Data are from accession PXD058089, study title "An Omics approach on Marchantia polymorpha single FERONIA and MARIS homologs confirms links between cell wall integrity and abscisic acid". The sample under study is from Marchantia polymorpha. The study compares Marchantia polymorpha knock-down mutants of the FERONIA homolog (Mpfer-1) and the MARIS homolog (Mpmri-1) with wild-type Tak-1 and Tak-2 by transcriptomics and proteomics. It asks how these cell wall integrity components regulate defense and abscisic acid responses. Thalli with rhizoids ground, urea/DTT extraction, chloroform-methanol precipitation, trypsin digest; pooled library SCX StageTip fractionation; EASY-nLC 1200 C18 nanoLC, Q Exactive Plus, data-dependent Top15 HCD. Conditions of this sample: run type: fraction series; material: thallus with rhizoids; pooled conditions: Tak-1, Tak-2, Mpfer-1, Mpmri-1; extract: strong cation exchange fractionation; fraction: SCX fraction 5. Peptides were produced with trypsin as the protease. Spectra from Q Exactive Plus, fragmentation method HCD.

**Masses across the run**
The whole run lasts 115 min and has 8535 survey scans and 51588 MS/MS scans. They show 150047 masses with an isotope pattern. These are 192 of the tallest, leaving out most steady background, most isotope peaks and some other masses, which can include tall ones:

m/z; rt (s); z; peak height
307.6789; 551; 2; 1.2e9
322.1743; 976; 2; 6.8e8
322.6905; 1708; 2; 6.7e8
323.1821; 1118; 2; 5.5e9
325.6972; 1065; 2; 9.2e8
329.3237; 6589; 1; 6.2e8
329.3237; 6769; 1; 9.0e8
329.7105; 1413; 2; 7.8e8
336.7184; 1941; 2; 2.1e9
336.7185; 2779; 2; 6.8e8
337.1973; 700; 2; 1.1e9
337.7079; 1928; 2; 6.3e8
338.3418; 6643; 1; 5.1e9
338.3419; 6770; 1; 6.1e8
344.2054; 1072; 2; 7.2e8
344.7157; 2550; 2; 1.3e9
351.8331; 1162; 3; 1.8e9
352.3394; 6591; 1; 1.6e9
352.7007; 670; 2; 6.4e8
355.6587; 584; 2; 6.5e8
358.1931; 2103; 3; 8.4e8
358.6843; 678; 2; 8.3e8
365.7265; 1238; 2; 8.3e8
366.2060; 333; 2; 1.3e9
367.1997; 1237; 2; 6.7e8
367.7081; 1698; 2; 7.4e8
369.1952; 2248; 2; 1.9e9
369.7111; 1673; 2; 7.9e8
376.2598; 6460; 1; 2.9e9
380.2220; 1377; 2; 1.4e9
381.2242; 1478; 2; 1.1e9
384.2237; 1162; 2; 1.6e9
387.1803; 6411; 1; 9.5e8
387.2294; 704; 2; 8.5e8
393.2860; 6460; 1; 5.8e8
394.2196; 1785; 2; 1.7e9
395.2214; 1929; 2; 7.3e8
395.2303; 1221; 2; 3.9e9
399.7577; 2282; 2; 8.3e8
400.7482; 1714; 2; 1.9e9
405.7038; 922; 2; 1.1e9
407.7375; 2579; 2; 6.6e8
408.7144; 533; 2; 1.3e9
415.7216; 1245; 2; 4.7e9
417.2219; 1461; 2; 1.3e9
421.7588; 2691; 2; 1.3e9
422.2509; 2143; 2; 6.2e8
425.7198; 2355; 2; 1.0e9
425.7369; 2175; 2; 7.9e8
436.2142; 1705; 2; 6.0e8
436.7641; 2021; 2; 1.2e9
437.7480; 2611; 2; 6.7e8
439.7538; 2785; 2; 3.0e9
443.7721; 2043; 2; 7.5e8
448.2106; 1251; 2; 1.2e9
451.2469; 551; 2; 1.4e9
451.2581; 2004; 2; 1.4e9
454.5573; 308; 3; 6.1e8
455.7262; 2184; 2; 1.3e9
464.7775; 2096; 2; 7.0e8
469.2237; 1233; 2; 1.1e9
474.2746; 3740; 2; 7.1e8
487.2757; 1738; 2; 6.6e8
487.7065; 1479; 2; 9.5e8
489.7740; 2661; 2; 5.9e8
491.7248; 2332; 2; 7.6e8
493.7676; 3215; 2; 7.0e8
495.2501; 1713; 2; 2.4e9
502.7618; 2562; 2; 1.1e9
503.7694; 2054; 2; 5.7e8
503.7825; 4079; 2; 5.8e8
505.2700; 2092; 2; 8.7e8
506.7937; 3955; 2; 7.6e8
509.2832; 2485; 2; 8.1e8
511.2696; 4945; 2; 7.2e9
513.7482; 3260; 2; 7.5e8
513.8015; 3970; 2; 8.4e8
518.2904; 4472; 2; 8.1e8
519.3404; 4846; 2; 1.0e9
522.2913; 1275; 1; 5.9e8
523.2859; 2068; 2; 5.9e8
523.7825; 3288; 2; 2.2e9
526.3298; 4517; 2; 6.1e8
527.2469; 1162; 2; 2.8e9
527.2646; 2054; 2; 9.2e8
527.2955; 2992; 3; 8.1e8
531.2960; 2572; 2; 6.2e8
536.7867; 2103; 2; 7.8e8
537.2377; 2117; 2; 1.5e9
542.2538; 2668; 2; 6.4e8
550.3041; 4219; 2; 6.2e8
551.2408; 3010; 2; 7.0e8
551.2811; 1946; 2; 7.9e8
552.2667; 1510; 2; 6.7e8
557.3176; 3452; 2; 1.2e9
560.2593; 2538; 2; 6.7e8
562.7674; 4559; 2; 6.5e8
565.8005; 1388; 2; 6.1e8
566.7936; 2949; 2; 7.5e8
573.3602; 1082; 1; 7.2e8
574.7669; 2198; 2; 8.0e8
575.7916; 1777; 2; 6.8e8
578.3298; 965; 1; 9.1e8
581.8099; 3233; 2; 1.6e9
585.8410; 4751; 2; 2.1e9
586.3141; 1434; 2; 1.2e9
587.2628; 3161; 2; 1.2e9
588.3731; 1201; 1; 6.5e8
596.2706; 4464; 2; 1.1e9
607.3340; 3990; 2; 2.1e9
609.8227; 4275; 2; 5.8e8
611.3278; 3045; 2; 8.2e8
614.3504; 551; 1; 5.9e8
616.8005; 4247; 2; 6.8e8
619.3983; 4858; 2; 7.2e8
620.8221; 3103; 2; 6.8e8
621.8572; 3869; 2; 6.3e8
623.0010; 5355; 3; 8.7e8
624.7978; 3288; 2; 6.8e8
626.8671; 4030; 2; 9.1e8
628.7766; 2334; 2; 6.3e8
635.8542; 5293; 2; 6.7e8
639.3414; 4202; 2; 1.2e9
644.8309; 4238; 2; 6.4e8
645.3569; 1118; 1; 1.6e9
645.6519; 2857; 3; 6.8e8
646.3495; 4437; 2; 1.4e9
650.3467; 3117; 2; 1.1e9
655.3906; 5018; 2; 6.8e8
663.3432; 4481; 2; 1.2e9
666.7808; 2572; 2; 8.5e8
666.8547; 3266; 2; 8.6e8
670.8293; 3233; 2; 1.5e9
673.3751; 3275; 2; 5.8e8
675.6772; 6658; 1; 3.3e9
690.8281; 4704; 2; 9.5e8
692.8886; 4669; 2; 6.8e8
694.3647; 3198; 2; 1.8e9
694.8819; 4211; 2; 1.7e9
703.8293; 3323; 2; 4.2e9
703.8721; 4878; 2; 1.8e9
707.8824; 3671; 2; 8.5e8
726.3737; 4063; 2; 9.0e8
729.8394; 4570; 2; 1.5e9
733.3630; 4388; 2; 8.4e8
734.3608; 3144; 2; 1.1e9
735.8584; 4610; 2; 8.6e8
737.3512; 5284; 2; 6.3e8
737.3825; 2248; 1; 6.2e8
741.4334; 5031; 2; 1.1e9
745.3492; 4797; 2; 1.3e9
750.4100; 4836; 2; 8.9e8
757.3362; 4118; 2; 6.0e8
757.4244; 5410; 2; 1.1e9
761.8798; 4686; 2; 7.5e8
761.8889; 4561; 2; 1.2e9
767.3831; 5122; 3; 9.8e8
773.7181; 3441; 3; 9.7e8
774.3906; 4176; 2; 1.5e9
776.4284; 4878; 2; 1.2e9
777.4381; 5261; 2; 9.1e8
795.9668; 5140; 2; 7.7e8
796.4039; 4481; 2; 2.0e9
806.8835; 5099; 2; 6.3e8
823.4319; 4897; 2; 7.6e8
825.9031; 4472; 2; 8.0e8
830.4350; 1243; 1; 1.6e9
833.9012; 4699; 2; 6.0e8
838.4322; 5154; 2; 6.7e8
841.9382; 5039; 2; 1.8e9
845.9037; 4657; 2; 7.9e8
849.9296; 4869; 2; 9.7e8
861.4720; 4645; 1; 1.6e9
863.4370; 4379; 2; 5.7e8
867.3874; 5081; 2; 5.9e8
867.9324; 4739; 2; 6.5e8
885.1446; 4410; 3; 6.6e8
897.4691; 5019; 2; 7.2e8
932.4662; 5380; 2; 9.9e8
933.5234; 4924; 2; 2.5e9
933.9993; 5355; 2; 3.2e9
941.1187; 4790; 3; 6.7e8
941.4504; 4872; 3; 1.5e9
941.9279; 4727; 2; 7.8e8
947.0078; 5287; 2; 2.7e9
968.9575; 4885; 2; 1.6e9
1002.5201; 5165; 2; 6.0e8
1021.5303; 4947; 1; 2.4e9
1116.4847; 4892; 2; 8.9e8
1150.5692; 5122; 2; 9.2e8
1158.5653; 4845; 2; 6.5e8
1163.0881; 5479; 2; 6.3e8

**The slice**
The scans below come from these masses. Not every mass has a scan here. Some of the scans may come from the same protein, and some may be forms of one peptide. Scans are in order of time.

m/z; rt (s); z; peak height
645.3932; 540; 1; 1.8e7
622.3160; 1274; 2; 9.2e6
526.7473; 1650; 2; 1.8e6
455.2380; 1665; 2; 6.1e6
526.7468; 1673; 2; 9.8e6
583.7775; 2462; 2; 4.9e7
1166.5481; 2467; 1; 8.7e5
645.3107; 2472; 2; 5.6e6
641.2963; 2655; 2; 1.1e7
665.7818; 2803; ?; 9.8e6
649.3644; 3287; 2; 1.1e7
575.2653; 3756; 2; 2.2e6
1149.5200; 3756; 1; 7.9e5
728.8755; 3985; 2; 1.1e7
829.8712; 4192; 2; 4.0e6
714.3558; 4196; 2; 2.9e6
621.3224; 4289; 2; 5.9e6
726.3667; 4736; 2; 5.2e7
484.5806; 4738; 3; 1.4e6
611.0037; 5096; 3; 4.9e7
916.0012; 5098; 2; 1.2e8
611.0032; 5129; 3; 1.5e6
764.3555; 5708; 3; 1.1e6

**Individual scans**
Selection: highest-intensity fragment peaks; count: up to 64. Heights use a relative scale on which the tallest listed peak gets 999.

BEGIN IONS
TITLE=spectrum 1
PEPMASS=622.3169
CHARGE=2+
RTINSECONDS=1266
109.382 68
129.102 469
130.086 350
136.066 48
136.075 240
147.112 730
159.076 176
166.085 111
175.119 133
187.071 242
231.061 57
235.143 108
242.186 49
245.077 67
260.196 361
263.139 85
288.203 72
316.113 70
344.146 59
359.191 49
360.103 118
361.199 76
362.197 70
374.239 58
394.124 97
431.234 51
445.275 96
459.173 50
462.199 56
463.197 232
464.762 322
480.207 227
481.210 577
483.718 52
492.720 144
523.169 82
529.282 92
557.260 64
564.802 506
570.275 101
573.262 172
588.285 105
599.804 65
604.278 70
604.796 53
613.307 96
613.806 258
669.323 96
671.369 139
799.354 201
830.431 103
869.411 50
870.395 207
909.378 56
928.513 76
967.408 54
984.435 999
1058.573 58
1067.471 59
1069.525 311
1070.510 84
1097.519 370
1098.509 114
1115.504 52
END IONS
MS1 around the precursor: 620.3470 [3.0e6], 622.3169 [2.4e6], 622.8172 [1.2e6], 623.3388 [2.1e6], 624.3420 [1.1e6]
Rank 1: DAETRPEANIK
Probability correct: 99%
Other candidates: none in contention
Source protein: Uncharacterized protein (Mp_1g01930, A0AAF6AKJ1)
Peak annotations:
ion	m/z
b9	984.435
y1	147.112
y10++	564.802
y1-H2O	129.102
b10	1097.519
y2	260.196
y1-NH3	130.086
y8++	464.762
a10	1069.525
precursor-NH3++	613.806
b2	187.071
b8	870.395
b7	799.354
a2	159.076
b5	573.262
b9++	492.720
y6	671.369
y4	445.275
precursor-H2O++	613.307
y9++	529.282
y8	928.513
b3	316.113
y3	374.239
b9-NH3	967.408
b9-H2O++	483.718
y2-H2O	242.186

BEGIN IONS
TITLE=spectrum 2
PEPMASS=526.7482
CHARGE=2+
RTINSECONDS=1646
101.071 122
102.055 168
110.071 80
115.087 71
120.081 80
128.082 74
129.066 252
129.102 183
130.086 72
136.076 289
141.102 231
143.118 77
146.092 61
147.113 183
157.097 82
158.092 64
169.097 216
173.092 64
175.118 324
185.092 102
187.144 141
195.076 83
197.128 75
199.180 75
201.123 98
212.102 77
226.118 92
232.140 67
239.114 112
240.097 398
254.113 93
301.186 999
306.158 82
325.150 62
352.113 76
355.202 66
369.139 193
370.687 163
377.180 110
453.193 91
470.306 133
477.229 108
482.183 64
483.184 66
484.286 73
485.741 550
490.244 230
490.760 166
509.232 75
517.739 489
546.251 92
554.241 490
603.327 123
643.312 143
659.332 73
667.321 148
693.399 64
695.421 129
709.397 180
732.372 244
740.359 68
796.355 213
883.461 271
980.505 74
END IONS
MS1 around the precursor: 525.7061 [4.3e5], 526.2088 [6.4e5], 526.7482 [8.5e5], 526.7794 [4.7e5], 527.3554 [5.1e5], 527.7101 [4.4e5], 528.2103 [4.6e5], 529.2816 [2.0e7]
Rank 1: QQEITM[Oxidation]MR
Probability correct: 90%
Other candidates: QQEITMM[Oxidation]R 10%
The fragments leave the site open.
Source protein: Uncharacterized protein (Mp_1g01930, A0AAF6AKJ1)
Peak annotations (top candidate):
ion	m/z
y4	554.241
precursor-H2O++	517.739
b2-NH3	240.097
y1	175.118
y6-CH4SO	732.372
y4-CH4SO	490.244
b3-NH3	369.139
imm E	102.055
y5	667.321
y5-CH4SO	603.327
a1	101.071
b2-H2O	239.114
y3	453.193
y2	306.158
y1-NH3	158.092

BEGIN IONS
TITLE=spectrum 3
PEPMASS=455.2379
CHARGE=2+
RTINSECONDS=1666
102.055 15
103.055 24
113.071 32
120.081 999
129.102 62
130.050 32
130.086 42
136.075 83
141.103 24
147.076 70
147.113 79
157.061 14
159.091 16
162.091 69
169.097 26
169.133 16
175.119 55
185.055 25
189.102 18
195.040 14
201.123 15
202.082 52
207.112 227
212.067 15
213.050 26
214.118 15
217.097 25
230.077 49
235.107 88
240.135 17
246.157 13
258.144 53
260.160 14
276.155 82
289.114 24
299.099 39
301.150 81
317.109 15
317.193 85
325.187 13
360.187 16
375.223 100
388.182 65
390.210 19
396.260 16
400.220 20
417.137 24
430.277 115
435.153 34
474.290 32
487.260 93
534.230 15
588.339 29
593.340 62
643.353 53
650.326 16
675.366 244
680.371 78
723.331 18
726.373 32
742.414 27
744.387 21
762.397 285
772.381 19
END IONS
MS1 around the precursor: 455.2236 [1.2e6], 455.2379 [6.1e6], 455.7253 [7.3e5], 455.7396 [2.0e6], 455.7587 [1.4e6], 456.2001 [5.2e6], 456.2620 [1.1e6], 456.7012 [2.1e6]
Rank 1: FSSNVVEK
Probability correct: 99%
Other candidates: none in contention
Source protein: C3H1-type domain-containing protein (Mp_1g09040, A0AAF6AN51)
Peak annotations:
ion	m/z
imm F	120.081
y7	762.397
y6	675.366
a2	207.112
y3	375.223
b2	235.107
y2	276.155
internal SNV	301.150
y1	147.113
internal SSNV	388.182
y1-H2O	129.102
y2-H2O	258.144
internal SN	202.082
y1-NH3	130.086
y4	474.290
y5	588.339
b2-H2O	217.097
internal SSN	289.114
y7-H2O	744.387
internal SNVV	400.220
internal NV	214.118
imm E	102.055
Probably co-isolated: DNSYIAAR, charge 2, m/z 455.22; its peaks: y1 175.119, b2 230.077, y2 246.157, b3 317.109, y3 317.193, y4 430.277, y5 593.340, y6 680.371

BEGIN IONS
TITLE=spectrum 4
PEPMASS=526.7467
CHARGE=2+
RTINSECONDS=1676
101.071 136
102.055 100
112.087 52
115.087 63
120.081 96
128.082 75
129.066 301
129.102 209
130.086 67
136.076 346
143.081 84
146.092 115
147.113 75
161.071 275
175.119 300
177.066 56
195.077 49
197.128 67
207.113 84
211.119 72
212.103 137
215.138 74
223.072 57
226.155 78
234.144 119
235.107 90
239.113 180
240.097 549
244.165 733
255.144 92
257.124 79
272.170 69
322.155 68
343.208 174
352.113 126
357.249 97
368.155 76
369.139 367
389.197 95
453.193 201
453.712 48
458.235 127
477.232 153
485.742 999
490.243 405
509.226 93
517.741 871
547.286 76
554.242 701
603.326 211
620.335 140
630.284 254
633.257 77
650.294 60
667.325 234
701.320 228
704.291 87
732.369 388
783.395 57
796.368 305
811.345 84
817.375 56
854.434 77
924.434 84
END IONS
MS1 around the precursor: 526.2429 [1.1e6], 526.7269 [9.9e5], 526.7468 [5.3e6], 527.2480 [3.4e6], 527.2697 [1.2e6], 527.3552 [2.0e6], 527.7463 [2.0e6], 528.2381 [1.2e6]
The same precursor as scan 2. A modification may sit on another residue here, which would move the fragments between the two sites. Shared peaks include scan 2's y1, y3, y4 and y5.
Rank 1: QQEITMM[Oxidation]R
Probability correct: 90%
Other candidates: QQEITM[Oxidation]MR 5%
The fragments leave the site open.
Source protein: Uncharacterized protein (Mp_1g01930, A0AAF6AKJ1)
Peak annotations (top candidate):
ion	m/z
precursor-H2O++	517.741
y4	554.242
b2-NH3	240.097
y4-CH4SO	490.243
y6-CH4SO	732.369
b3-NH3	369.139
y6	796.368
y1	175.119
y5	667.325
y5-CH4SO	603.326
y3	453.193
b2-H2O	239.113
a1	101.071
imm E	102.055
y3-CH4SO	389.197
y7	924.434
b2	257.124
b3-H2O	368.155
y2	322.155
y5-NH3	650.294
imm R-NH3	112.087
y7-H2O++	453.712

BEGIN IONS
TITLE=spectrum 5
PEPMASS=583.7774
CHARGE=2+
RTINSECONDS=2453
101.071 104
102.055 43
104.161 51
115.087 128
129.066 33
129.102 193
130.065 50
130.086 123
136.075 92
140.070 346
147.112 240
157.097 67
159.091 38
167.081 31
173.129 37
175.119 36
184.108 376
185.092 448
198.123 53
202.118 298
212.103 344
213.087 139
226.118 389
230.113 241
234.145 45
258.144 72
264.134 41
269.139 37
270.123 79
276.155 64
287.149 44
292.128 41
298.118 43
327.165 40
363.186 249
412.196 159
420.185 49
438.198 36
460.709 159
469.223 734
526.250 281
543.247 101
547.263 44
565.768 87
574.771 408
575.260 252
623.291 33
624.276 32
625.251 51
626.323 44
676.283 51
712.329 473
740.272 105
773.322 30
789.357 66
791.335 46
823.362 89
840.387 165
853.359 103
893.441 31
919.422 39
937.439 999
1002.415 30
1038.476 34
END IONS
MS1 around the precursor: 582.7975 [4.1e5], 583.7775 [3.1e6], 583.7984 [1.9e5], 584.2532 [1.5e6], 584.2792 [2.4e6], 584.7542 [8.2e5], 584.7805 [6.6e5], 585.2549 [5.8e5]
Rank 1: QTPQWYSEK
Probability correct: 99%
Other candidates: none in contention
Source protein: monodehydroascorbate reductase (NADH) (AXG93_773s1090, A0A176W9S5)
Peak annotations:
ion	m/z
y7	937.439
y7++	469.223
y5	712.329
precursor-H2O++	574.771
internal PQ	226.118
b2-H2O	212.103
a2	202.118
y4	526.250
precursor-NH3++	575.260
y3	363.186
b2	230.113
y1	147.112
y1-H2O	129.102
y6	840.387
y7-NH3++	460.709
internal PQW	412.196
b2-NH3	213.087
y1-NH3	130.086
a1	101.071
imm Y	136.075
y6-NH3	823.362
y2-H2O	258.144
y2	276.155
internal PQ-CO	198.123
internal PQWYSE	791.335
imm E	102.055
b3	327.165
y7-H2O	919.422
imm W	159.091
b4-NH3	438.198
b5-H2O	623.291
b5-NH3	624.276

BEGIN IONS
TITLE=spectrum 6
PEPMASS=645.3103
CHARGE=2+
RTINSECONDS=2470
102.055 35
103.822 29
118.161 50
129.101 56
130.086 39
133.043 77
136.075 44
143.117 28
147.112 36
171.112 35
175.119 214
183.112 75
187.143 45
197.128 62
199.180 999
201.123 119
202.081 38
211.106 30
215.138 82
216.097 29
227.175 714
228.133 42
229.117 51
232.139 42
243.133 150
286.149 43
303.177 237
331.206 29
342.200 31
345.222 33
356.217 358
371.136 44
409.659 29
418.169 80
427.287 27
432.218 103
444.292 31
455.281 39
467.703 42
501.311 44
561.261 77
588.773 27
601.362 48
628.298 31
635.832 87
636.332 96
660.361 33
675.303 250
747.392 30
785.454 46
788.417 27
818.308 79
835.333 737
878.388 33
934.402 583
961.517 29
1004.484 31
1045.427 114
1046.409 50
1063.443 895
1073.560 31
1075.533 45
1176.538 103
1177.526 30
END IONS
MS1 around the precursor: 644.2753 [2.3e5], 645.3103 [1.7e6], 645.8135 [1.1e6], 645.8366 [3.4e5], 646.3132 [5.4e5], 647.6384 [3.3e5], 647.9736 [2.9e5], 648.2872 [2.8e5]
Rank 1: LLEVC[Carbamidomethyl]NEEQR
Probability correct: 99%
Other candidates: none in contention
Source protein: C3H1-type domain-containing protein (Mp_1g09040, A0AAF6AN51)
Peak annotations:
ion	m/z
a2	199.180
y8	1063.443
y6	835.333
b2	227.175
y7	934.402
b3	356.217
y5	675.303
y2	303.177
y1	175.119
internal LE	243.133
internal EV-CO	201.123
y8-H2O	1045.427
y9	1176.538
y3	432.218
internal LE-CO	215.138
y6++	418.169
y6-NH3	818.308
y4	561.261
imm C(cam)	133.043
internal EV	229.117
y8-NH3	1046.409
y2-NH3	286.149
y7++	467.703
b4	455.281
imm E	102.055
internal LEV	342.200
internal EV-H2O	211.106
y6-NH3++	409.659
a4	427.287
y9++	588.773
Probably co-isolated: QSSNSGNLGVGLR, charge 2, m/z 644.83; its peaks: b2 216.097, y3 345.222, y4 444.292, y5 501.311, y11 1073.560

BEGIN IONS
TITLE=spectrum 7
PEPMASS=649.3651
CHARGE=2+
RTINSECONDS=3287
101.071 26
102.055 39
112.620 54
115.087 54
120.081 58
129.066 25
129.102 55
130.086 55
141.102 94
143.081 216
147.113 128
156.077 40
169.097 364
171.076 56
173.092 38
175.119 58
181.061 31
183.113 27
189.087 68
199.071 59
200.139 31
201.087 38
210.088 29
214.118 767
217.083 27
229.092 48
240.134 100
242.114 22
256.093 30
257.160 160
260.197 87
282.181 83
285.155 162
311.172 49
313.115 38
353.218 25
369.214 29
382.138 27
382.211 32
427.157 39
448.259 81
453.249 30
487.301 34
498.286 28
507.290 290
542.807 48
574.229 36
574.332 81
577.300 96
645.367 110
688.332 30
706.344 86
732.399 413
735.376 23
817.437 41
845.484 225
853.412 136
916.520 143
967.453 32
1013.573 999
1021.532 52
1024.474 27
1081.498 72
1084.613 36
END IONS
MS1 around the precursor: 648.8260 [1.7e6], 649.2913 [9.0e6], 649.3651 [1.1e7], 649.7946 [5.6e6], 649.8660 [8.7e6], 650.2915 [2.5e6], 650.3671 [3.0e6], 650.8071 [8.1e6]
Rank 1: AAAAPAISASALQR
Probability correct: 99%
Other candidates: none in contention
Source protein: C3H1-type domain-containing protein (Mp_1g09040, A0AAF6AN51)
Peak annotations:
ion	m/z
y10	1013.573
b3	214.118
y7	732.399
internal AP	169.097
y10++	507.290
y8	845.484
b2	143.081
b4	285.155
a4	257.160
y9	916.520
y6	645.367
internal AAP	240.134
internal AP-CO	141.102
internal PAI	282.181
y5	574.332
y1	175.119
a2	115.087
internal AAAP	311.172
y11++	542.807
y11	1084.613
y4	487.301
b5	382.211
b6	453.249
internal PAIS	369.214
y10-H2O++	498.286
imm Q	101.071
internal APAI	353.218
Probably co-isolated: ESGGNFEEGMLK, charge 2, m/z 649.29; its peaks: y1 147.113, b2 217.083, y2 260.197, y4 448.259, y5 577.300, y6 706.344, y7 853.412, y8 967.453, y9 1024.474, y10 1081.498

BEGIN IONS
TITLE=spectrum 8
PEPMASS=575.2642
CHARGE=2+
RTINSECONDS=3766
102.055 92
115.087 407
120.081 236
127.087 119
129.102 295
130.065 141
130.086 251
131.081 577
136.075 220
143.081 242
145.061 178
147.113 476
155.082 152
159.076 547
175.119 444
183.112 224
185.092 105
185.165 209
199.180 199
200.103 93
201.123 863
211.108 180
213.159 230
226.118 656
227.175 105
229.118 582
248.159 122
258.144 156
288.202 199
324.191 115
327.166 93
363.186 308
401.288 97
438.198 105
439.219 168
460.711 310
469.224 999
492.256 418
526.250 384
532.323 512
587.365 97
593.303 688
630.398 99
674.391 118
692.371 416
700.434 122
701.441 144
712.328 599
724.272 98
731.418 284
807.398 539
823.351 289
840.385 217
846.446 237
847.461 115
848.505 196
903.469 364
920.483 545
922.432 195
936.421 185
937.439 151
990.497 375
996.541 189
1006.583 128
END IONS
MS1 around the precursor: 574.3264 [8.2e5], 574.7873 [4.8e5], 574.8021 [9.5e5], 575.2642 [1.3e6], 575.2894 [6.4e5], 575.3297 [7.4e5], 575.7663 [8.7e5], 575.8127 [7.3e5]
Compared with scan 5, this peptide measures about 17.03 Da lighter. Recurring here: scan 5's y1, y3, y4, y5, y6, y7 and y7++.
Rank 1: [Gln->pyro-Glu]-QTPQWYSEK
Probability correct: 99%
Other candidates: none in contention
Source protein: monodehydroascorbate reductase (NADH) (AXG93_773s1090, A0A176W9S5)
Peak annotations:
ion	m/z
y7++	469.224
y5	712.328
y1	147.113
y4	526.250
y7-NH3++	460.711
y3	363.186
y1-H2O	129.102
y1-NH3	130.086
imm Y	136.075
y6	840.385
y2-H2O	258.144
y7	937.439
a2	185.092
b4	438.198
internal TPQ	327.166
imm E	102.055
Probably co-isolated: EVLDVTGPYR, charge 2, m/z 574.80; its peaks: y1 175.119, b2 229.118, y4 492.256, y5 593.303, y6 692.371, y7 807.398, y8 920.483

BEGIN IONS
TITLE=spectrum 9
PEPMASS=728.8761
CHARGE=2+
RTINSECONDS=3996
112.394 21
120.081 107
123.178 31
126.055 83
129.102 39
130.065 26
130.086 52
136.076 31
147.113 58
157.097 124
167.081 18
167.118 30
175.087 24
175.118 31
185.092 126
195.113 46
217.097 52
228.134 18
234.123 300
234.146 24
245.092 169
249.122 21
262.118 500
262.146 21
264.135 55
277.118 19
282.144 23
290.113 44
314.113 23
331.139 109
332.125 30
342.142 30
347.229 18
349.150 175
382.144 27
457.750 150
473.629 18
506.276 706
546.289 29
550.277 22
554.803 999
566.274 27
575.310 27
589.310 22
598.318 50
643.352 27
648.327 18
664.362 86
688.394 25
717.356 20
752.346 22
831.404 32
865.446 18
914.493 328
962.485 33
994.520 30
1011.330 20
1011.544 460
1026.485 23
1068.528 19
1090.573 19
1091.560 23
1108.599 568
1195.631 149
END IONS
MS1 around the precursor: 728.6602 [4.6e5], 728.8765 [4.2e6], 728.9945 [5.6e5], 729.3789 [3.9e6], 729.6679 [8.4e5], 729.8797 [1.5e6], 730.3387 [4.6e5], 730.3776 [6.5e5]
Rank 1: NFSPPPEINNSIK
Probability correct: 99%
Other candidates: none in contention
Source protein: Uncharacterized protein (Mp_1g01930, A0AAF6AKJ1)
Peak annotations:
ion	m/z
y10++	554.803
y9++	506.276
y10	1108.599
b2	262.118
y9	1011.544
y8	914.493
a2	234.123
b3	349.150
b2-NH3	245.092
y8++	457.750
y11	1195.631
internal SP	185.092
internal SP-CO	157.097
b3-H2O	331.139
imm F	120.081
y1	147.113
internal SPP-H2O	264.135
y1-NH3	130.086
y11++	598.318
internal PP	195.113
y1-H2O	129.102
y9-NH3	994.520
internal PP-CO	167.118
b3-NH3	332.125
y10-NH3++	546.289
y5	575.310
y6	688.394
internal SPP	282.144
y11-H2O++	589.310
internal SP-H2O	167.081
y3	347.229
internal IN	228.134

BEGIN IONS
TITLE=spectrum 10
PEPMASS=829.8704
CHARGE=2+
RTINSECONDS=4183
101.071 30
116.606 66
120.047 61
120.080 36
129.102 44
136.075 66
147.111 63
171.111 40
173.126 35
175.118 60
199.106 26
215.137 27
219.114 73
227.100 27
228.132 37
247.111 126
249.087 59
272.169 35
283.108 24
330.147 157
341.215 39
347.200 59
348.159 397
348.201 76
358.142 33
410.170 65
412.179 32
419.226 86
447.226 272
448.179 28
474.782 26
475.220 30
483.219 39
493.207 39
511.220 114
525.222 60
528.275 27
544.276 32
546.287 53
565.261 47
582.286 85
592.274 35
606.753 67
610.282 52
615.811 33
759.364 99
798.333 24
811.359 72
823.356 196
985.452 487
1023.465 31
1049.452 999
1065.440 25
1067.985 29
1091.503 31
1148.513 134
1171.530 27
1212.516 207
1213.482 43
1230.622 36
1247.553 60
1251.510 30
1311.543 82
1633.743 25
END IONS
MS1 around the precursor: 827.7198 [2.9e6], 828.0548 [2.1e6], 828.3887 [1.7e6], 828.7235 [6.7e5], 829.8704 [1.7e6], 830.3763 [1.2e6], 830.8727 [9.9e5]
Rank 1: VTM[Oxidation]VYPEPFC[Carbamidomethyl]M[Oxidation]PR
Probability correct: 95%
Other candidates: none in contention
Source protein: monodehydroascorbate reductase (NADH) (AXG93_773s1090, A0A176W9S5)
Peak annotations:
ion	m/z
y8	1049.452
y8-CH4SO	985.452
b3	348.159
b4	447.226
y9	1212.516
y6	823.356
b3-H2O	330.147
y9-CH4SO	1148.513
internal M[Oxidation]V	247.111
internal TM[Oxidation]VY	511.220
a4	419.226
internal M[Oxidation]V-CO	219.114
y9++	606.753
imm Y	136.075
internal M[Oxidation]VY	410.170
y1	175.118
y8++	525.222
internal TM[Oxidation]	249.087
b5-CH4SO	546.287
b5	610.282
imm F	120.080
a2	173.126
b5-H2O	592.274
y2	272.169
y6++	412.179
internal PE	227.100
internal PE-CO	199.106

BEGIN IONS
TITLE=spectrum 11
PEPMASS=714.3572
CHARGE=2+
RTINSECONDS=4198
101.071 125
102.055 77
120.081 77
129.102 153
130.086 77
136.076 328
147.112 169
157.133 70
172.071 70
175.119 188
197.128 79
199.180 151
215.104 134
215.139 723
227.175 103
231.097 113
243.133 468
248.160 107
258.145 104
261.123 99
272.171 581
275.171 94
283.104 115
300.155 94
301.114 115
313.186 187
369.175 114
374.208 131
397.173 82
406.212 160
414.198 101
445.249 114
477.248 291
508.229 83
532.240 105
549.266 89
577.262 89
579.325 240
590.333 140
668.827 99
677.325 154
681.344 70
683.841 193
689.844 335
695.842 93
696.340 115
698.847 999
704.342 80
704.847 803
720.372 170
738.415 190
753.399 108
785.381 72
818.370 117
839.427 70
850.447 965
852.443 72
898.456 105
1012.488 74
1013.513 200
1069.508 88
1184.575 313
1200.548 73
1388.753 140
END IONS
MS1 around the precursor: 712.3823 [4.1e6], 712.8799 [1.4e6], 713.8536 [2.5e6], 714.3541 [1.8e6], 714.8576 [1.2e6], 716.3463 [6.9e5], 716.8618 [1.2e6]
Rank 1: LEGNYPYLAMQK with an M+1 precursor
Probability correct: 99%
Other candidates: none in contention
Source protein: C3H1-type domain-containing protein (Mp_1g09040, A0AAF6AN51)
Peak annotations:
ion	m/z
y7	850.447
precursor-H2O++	704.847
a2	215.139
b2	243.133
imm Y	136.076
y10	1184.575
y4	477.248
y8	1013.513
y1	147.112
y3	406.212
y1-H2O	129.102
y5	590.333
internal PYL	374.208
imm Q	101.071
internal EGN	301.114
internal EGN-H2O	283.104
y6	753.399
y2-NH3	258.145
b4	414.198
internal YP	261.123
b3	300.155
y2	275.171
b5	577.262
a5	549.266
b4-NH3	397.173
internal PYLAMQ	704.342
y1-NH3	130.086
imm E	102.055
internal GN	172.071

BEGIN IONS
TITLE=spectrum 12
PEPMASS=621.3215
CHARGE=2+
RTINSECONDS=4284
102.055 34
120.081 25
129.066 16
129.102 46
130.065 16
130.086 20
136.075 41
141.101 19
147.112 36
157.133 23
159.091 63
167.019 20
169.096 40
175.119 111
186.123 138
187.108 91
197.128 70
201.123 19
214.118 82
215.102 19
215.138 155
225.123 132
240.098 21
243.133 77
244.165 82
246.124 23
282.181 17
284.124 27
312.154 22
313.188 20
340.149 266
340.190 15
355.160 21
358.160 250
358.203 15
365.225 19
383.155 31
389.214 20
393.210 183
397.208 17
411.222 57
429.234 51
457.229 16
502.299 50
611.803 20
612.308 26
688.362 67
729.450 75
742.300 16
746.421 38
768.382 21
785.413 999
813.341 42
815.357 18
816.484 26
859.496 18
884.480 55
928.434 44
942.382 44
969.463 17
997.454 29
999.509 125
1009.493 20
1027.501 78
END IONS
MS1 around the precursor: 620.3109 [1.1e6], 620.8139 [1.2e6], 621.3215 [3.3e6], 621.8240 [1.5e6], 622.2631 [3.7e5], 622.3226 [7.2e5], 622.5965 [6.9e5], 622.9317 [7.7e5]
Rank 1: ELDVPGEIVDR
Probability correct: 99%
Other candidates: none in contention
Source protein: Uncharacterized protein (Mp_1g01930, A0AAF6AKJ1)
Peak annotations:
ion	m/z
y7	785.413
b3-H2O	340.149
b3	358.160
y7++	393.210
a2	215.138
b2-H2O	225.123
y9	999.509
y1	175.119
internal DV-CO	187.108
b2	243.133
internal VP	197.128
y6	688.362
y8	884.480
a4	429.234
y4	502.299
a1	102.055
internal PGE	284.124
internal DVP	312.154
y7-NH3	768.382
y3	389.214
internal DV	215.102
internal PGEI	397.208
b4	457.229

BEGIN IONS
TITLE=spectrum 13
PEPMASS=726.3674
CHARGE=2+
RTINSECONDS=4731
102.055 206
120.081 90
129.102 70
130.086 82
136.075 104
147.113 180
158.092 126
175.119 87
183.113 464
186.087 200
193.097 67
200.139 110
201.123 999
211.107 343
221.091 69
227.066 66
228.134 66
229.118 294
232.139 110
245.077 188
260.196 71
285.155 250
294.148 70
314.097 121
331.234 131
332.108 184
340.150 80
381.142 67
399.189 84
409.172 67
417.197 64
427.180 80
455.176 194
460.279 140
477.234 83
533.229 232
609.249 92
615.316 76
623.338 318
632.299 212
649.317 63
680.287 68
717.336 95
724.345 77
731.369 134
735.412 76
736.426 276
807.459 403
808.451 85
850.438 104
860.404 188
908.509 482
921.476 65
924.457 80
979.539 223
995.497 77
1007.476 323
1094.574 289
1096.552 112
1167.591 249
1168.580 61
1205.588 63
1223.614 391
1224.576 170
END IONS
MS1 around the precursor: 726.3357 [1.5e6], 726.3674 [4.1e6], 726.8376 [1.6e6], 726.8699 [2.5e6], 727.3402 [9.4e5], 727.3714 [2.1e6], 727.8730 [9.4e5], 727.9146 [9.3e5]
Rank 1: EVEDATALYEAIK
Probability correct: 99%
Other candidates: none in contention
Source protein: monodehydroascorbate reductase (NADH) (AXG93_773s1090, A0A176W9S5)
Peak annotations:
ion	m/z
a2	201.123
y8	908.509
y7	807.459
y11	1223.614
b2-H2O	211.107
y5	623.338
b2	229.118
y10	1094.574
y6	736.426
y9	979.539
a1	102.055
b4-H2O	455.176
internal ED	245.077
y1	147.113
y4	460.279
y3	331.234
imm Y	136.075
internal ALYE	477.234
y1-NH3	130.086
b3-H2O	340.150
y2	260.196
y1-H2O	129.102
internal ED-H2O	227.066
Probably co-isolated: ESDIFEVVGEDGR, charge 2, m/z 726.34; its peaks: y1 175.119, y2 232.139, b3 332.108, y5 533.229, y6 632.299, y7 731.369, y9 1007.476

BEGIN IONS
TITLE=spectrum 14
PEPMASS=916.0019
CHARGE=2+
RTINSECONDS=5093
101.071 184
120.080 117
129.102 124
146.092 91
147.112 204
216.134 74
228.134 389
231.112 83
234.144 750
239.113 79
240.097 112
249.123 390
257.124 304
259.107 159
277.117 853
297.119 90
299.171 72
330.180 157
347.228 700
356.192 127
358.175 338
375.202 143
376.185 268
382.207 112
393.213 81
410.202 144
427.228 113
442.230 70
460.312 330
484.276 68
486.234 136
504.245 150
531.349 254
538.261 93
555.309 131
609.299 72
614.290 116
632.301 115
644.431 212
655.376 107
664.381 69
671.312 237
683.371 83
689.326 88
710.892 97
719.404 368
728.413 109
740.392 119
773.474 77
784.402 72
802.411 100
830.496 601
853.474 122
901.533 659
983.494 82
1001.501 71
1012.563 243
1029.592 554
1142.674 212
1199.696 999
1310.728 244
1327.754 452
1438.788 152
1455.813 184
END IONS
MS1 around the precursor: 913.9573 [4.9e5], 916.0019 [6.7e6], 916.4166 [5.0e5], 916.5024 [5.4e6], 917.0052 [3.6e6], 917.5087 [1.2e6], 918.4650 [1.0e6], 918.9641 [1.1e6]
Rank 1: EFVQQGLQAGELAIISK
Probability correct: 99%
Other candidates: none in contention
Source protein: monodehydroascorbate reductase (NADH) (AXG93_773s1090, A0A176W9S5)
Peak annotations:
ion	m/z
y12	1199.696
b2	277.117
y2	234.144
y3	347.228
y9	901.533
y8	830.496
y10	1029.592
y13	1327.754
a2	249.123
internal VQ	228.134
y14-H2O++	719.404
b3-H2O	358.175
y4	460.312
internal QQ	257.124
b3	376.185
y5	531.349
y13-NH3	1310.728
y10-NH3	1012.563
b6-H2O	671.312
y11	1142.674
y6	644.431
y1	147.112
imm Q	101.071
y14	1455.813
b2-H2O	259.107
y14-NH3	1438.788
b4	504.245
internal FVQ	375.202
b4-H2O	486.234
internal VQQ	356.192
y1-H2O	129.102
imm F	120.080
b5-H2O	614.290
b5	632.301
internal QQGL	427.228
y14++	728.413
y13-H2O++	655.376
b7	802.411
b6	689.326
b9-H2O	983.494
y7	773.474
y2-H2O	216.134
internal QGL	299.171
b7-H2O	784.402
b9	1001.501
y13++	664.381

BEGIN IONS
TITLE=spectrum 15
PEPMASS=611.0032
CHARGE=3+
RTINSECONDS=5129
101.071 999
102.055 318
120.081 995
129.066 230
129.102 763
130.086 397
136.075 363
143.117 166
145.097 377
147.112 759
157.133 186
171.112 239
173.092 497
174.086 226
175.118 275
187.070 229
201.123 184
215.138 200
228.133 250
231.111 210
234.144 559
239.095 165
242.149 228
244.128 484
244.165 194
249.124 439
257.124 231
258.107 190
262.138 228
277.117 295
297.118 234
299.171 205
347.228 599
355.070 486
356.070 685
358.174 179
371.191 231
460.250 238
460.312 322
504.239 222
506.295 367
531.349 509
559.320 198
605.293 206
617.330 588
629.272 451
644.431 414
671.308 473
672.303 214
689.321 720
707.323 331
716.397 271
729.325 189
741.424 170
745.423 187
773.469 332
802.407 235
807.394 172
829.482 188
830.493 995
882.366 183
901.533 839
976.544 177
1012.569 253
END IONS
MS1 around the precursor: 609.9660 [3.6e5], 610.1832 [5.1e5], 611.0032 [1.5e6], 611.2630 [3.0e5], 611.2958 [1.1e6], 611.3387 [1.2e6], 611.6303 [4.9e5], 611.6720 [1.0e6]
Same neutral mass as scan 14, in a different charge state. The peaks in common include that scan's y2, y3, y4, y5, y6, y7, y8 and y9.
Rank 1: EFVQQGLQAGELAIISK
Probability correct: 99%
Other candidates: none in contention
Source protein: monodehydroascorbate reductase (NADH) (AXG93_773s1090, A0A176W9S5)
Peak annotations:
ion	m/z
imm Q	101.071
y8	830.493
imm F	120.081
y9	901.533
y1-H2O	129.102
y1	147.112
b6	689.321
y3	347.228
y2	234.144
y5	531.349
b6-H2O	671.308
a2	249.124
y6	644.431
y1-NH3	130.086
y10-H2O++	506.295
y7	773.469
y4	460.312
a1	102.055
b2	277.117
y10-NH3	1012.569
internal VQ	228.133
internal GL	171.112
b7	802.407
internal QQ	257.124
internal AGEL	371.191
internal AG	129.066
internal GE	187.070
internal LQ	242.149
b4	504.239
b6-NH3	672.303
internal QGL	299.171
internal AGE	258.107
internal IS	201.123
b3-H2O	358.174
internal GL-CO	143.117

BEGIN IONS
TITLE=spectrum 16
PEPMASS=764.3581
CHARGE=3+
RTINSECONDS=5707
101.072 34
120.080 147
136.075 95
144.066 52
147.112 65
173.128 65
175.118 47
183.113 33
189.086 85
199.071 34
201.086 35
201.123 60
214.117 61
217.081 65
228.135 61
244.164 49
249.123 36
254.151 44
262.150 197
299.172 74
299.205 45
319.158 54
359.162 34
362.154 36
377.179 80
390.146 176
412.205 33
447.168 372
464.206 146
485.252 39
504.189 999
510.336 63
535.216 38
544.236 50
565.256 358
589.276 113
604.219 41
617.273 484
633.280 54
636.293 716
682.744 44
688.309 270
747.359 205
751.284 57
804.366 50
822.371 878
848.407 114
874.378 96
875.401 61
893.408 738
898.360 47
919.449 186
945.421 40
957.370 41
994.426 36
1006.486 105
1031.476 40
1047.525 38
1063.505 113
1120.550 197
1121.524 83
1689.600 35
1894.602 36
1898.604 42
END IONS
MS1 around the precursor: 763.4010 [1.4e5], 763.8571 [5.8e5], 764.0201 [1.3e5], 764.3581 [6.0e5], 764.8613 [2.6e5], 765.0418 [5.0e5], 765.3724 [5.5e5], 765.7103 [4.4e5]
Rank 1: unknown

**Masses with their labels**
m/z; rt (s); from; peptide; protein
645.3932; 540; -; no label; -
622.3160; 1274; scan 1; DAETRPEANIK; Uncharacterized protein (A0AAF6AKJ1)
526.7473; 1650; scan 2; QQEITM[Oxidation]MR (site uncertain); Uncharacterized protein (A0AAF6AKJ1)
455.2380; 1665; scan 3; FSSNVVEK; C3H1-type domain-containing protein (A0AAF6AN51)
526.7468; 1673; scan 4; QQEITMM[Oxidation]R (site uncertain); Uncharacterized protein (A0AAF6AKJ1)
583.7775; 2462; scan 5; QTPQWYSEK; monodehydroascorbate reductase (NADH) (A0A176W9S5)
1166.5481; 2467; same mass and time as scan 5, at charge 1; QTPQWYSEK; monodehydroascorbate reductase (NADH) (A0A176W9S5)
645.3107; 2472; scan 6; LLEVC[Carbamidomethyl]NEEQR; C3H1-type domain-containing protein (A0AAF6AN51)
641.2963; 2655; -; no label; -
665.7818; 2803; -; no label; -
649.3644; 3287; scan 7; AAAAPAISASALQR; C3H1-type domain-containing protein (A0AAF6AN51)
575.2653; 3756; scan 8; [Gln->pyro-Glu]-QTPQWYSEK; monodehydroascorbate reductase (NADH) (A0A176W9S5)
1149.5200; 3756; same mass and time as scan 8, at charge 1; [Gln->pyro-Glu]-QTPQWYSEK; monodehydroascorbate reductase (NADH) (A0A176W9S5)
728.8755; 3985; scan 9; NFSPPPEINNSIK; Uncharacterized protein (A0AAF6AKJ1)
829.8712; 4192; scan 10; VTM[Oxidation]VYPEPFC[Carbamidomethyl]M[Oxidation]PR; monodehydroascorbate reductase (NADH) (A0A176W9S5)
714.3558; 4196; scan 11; LEGNYPYLAMQK with an M+1 precursor; C3H1-type domain-containing protein (A0AAF6AN51)
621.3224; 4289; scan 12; ELDVPGEIVDR; Uncharacterized protein (A0AAF6AKJ1)
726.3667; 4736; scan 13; EVEDATALYEAIK; monodehydroascorbate reductase (NADH) (A0A176W9S5)
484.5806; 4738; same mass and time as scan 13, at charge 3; EVEDATALYEAIK; monodehydroascorbate reductase (NADH) (A0A176W9S5)
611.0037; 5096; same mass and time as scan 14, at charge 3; EFVQQGLQAGELAIISK; monodehydroascorbate reductase (NADH) (A0A176W9S5)
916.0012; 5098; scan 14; EFVQQGLQAGELAIISK; monodehydroascorbate reductase (NADH) (A0A176W9S5)
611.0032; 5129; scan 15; EFVQQGLQAGELAIISK; monodehydroascorbate reductase (NADH) (A0A176W9S5)
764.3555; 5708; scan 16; no label; -

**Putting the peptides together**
- Scans 1, 2, 4, 9 and 12: 4 peptides of Uncharacterized protein (Mp_1g01930, A0AAF6AKJ1). These scans cover residues 20-30, 93-103, 153-165 and 289-296 of its 298 residues.
- Scans 3, 6, 7 and 11: 4 peptides of C3H1-type domain-containing protein (Mp_1g09040, A0AAF6AN51). These scans cover residues 571-584, 714-723 and 877-896 of its 975 residues.
- Scans 5, 8, 10, 13, 14 and 15: 4 peptides of monodehydroascorbate reductase (NADH) (AXG93_773s1090, A0A176W9S5). These scans cover residues 23-39, 77-85, 147-159 and 189-201 of its 456 residues.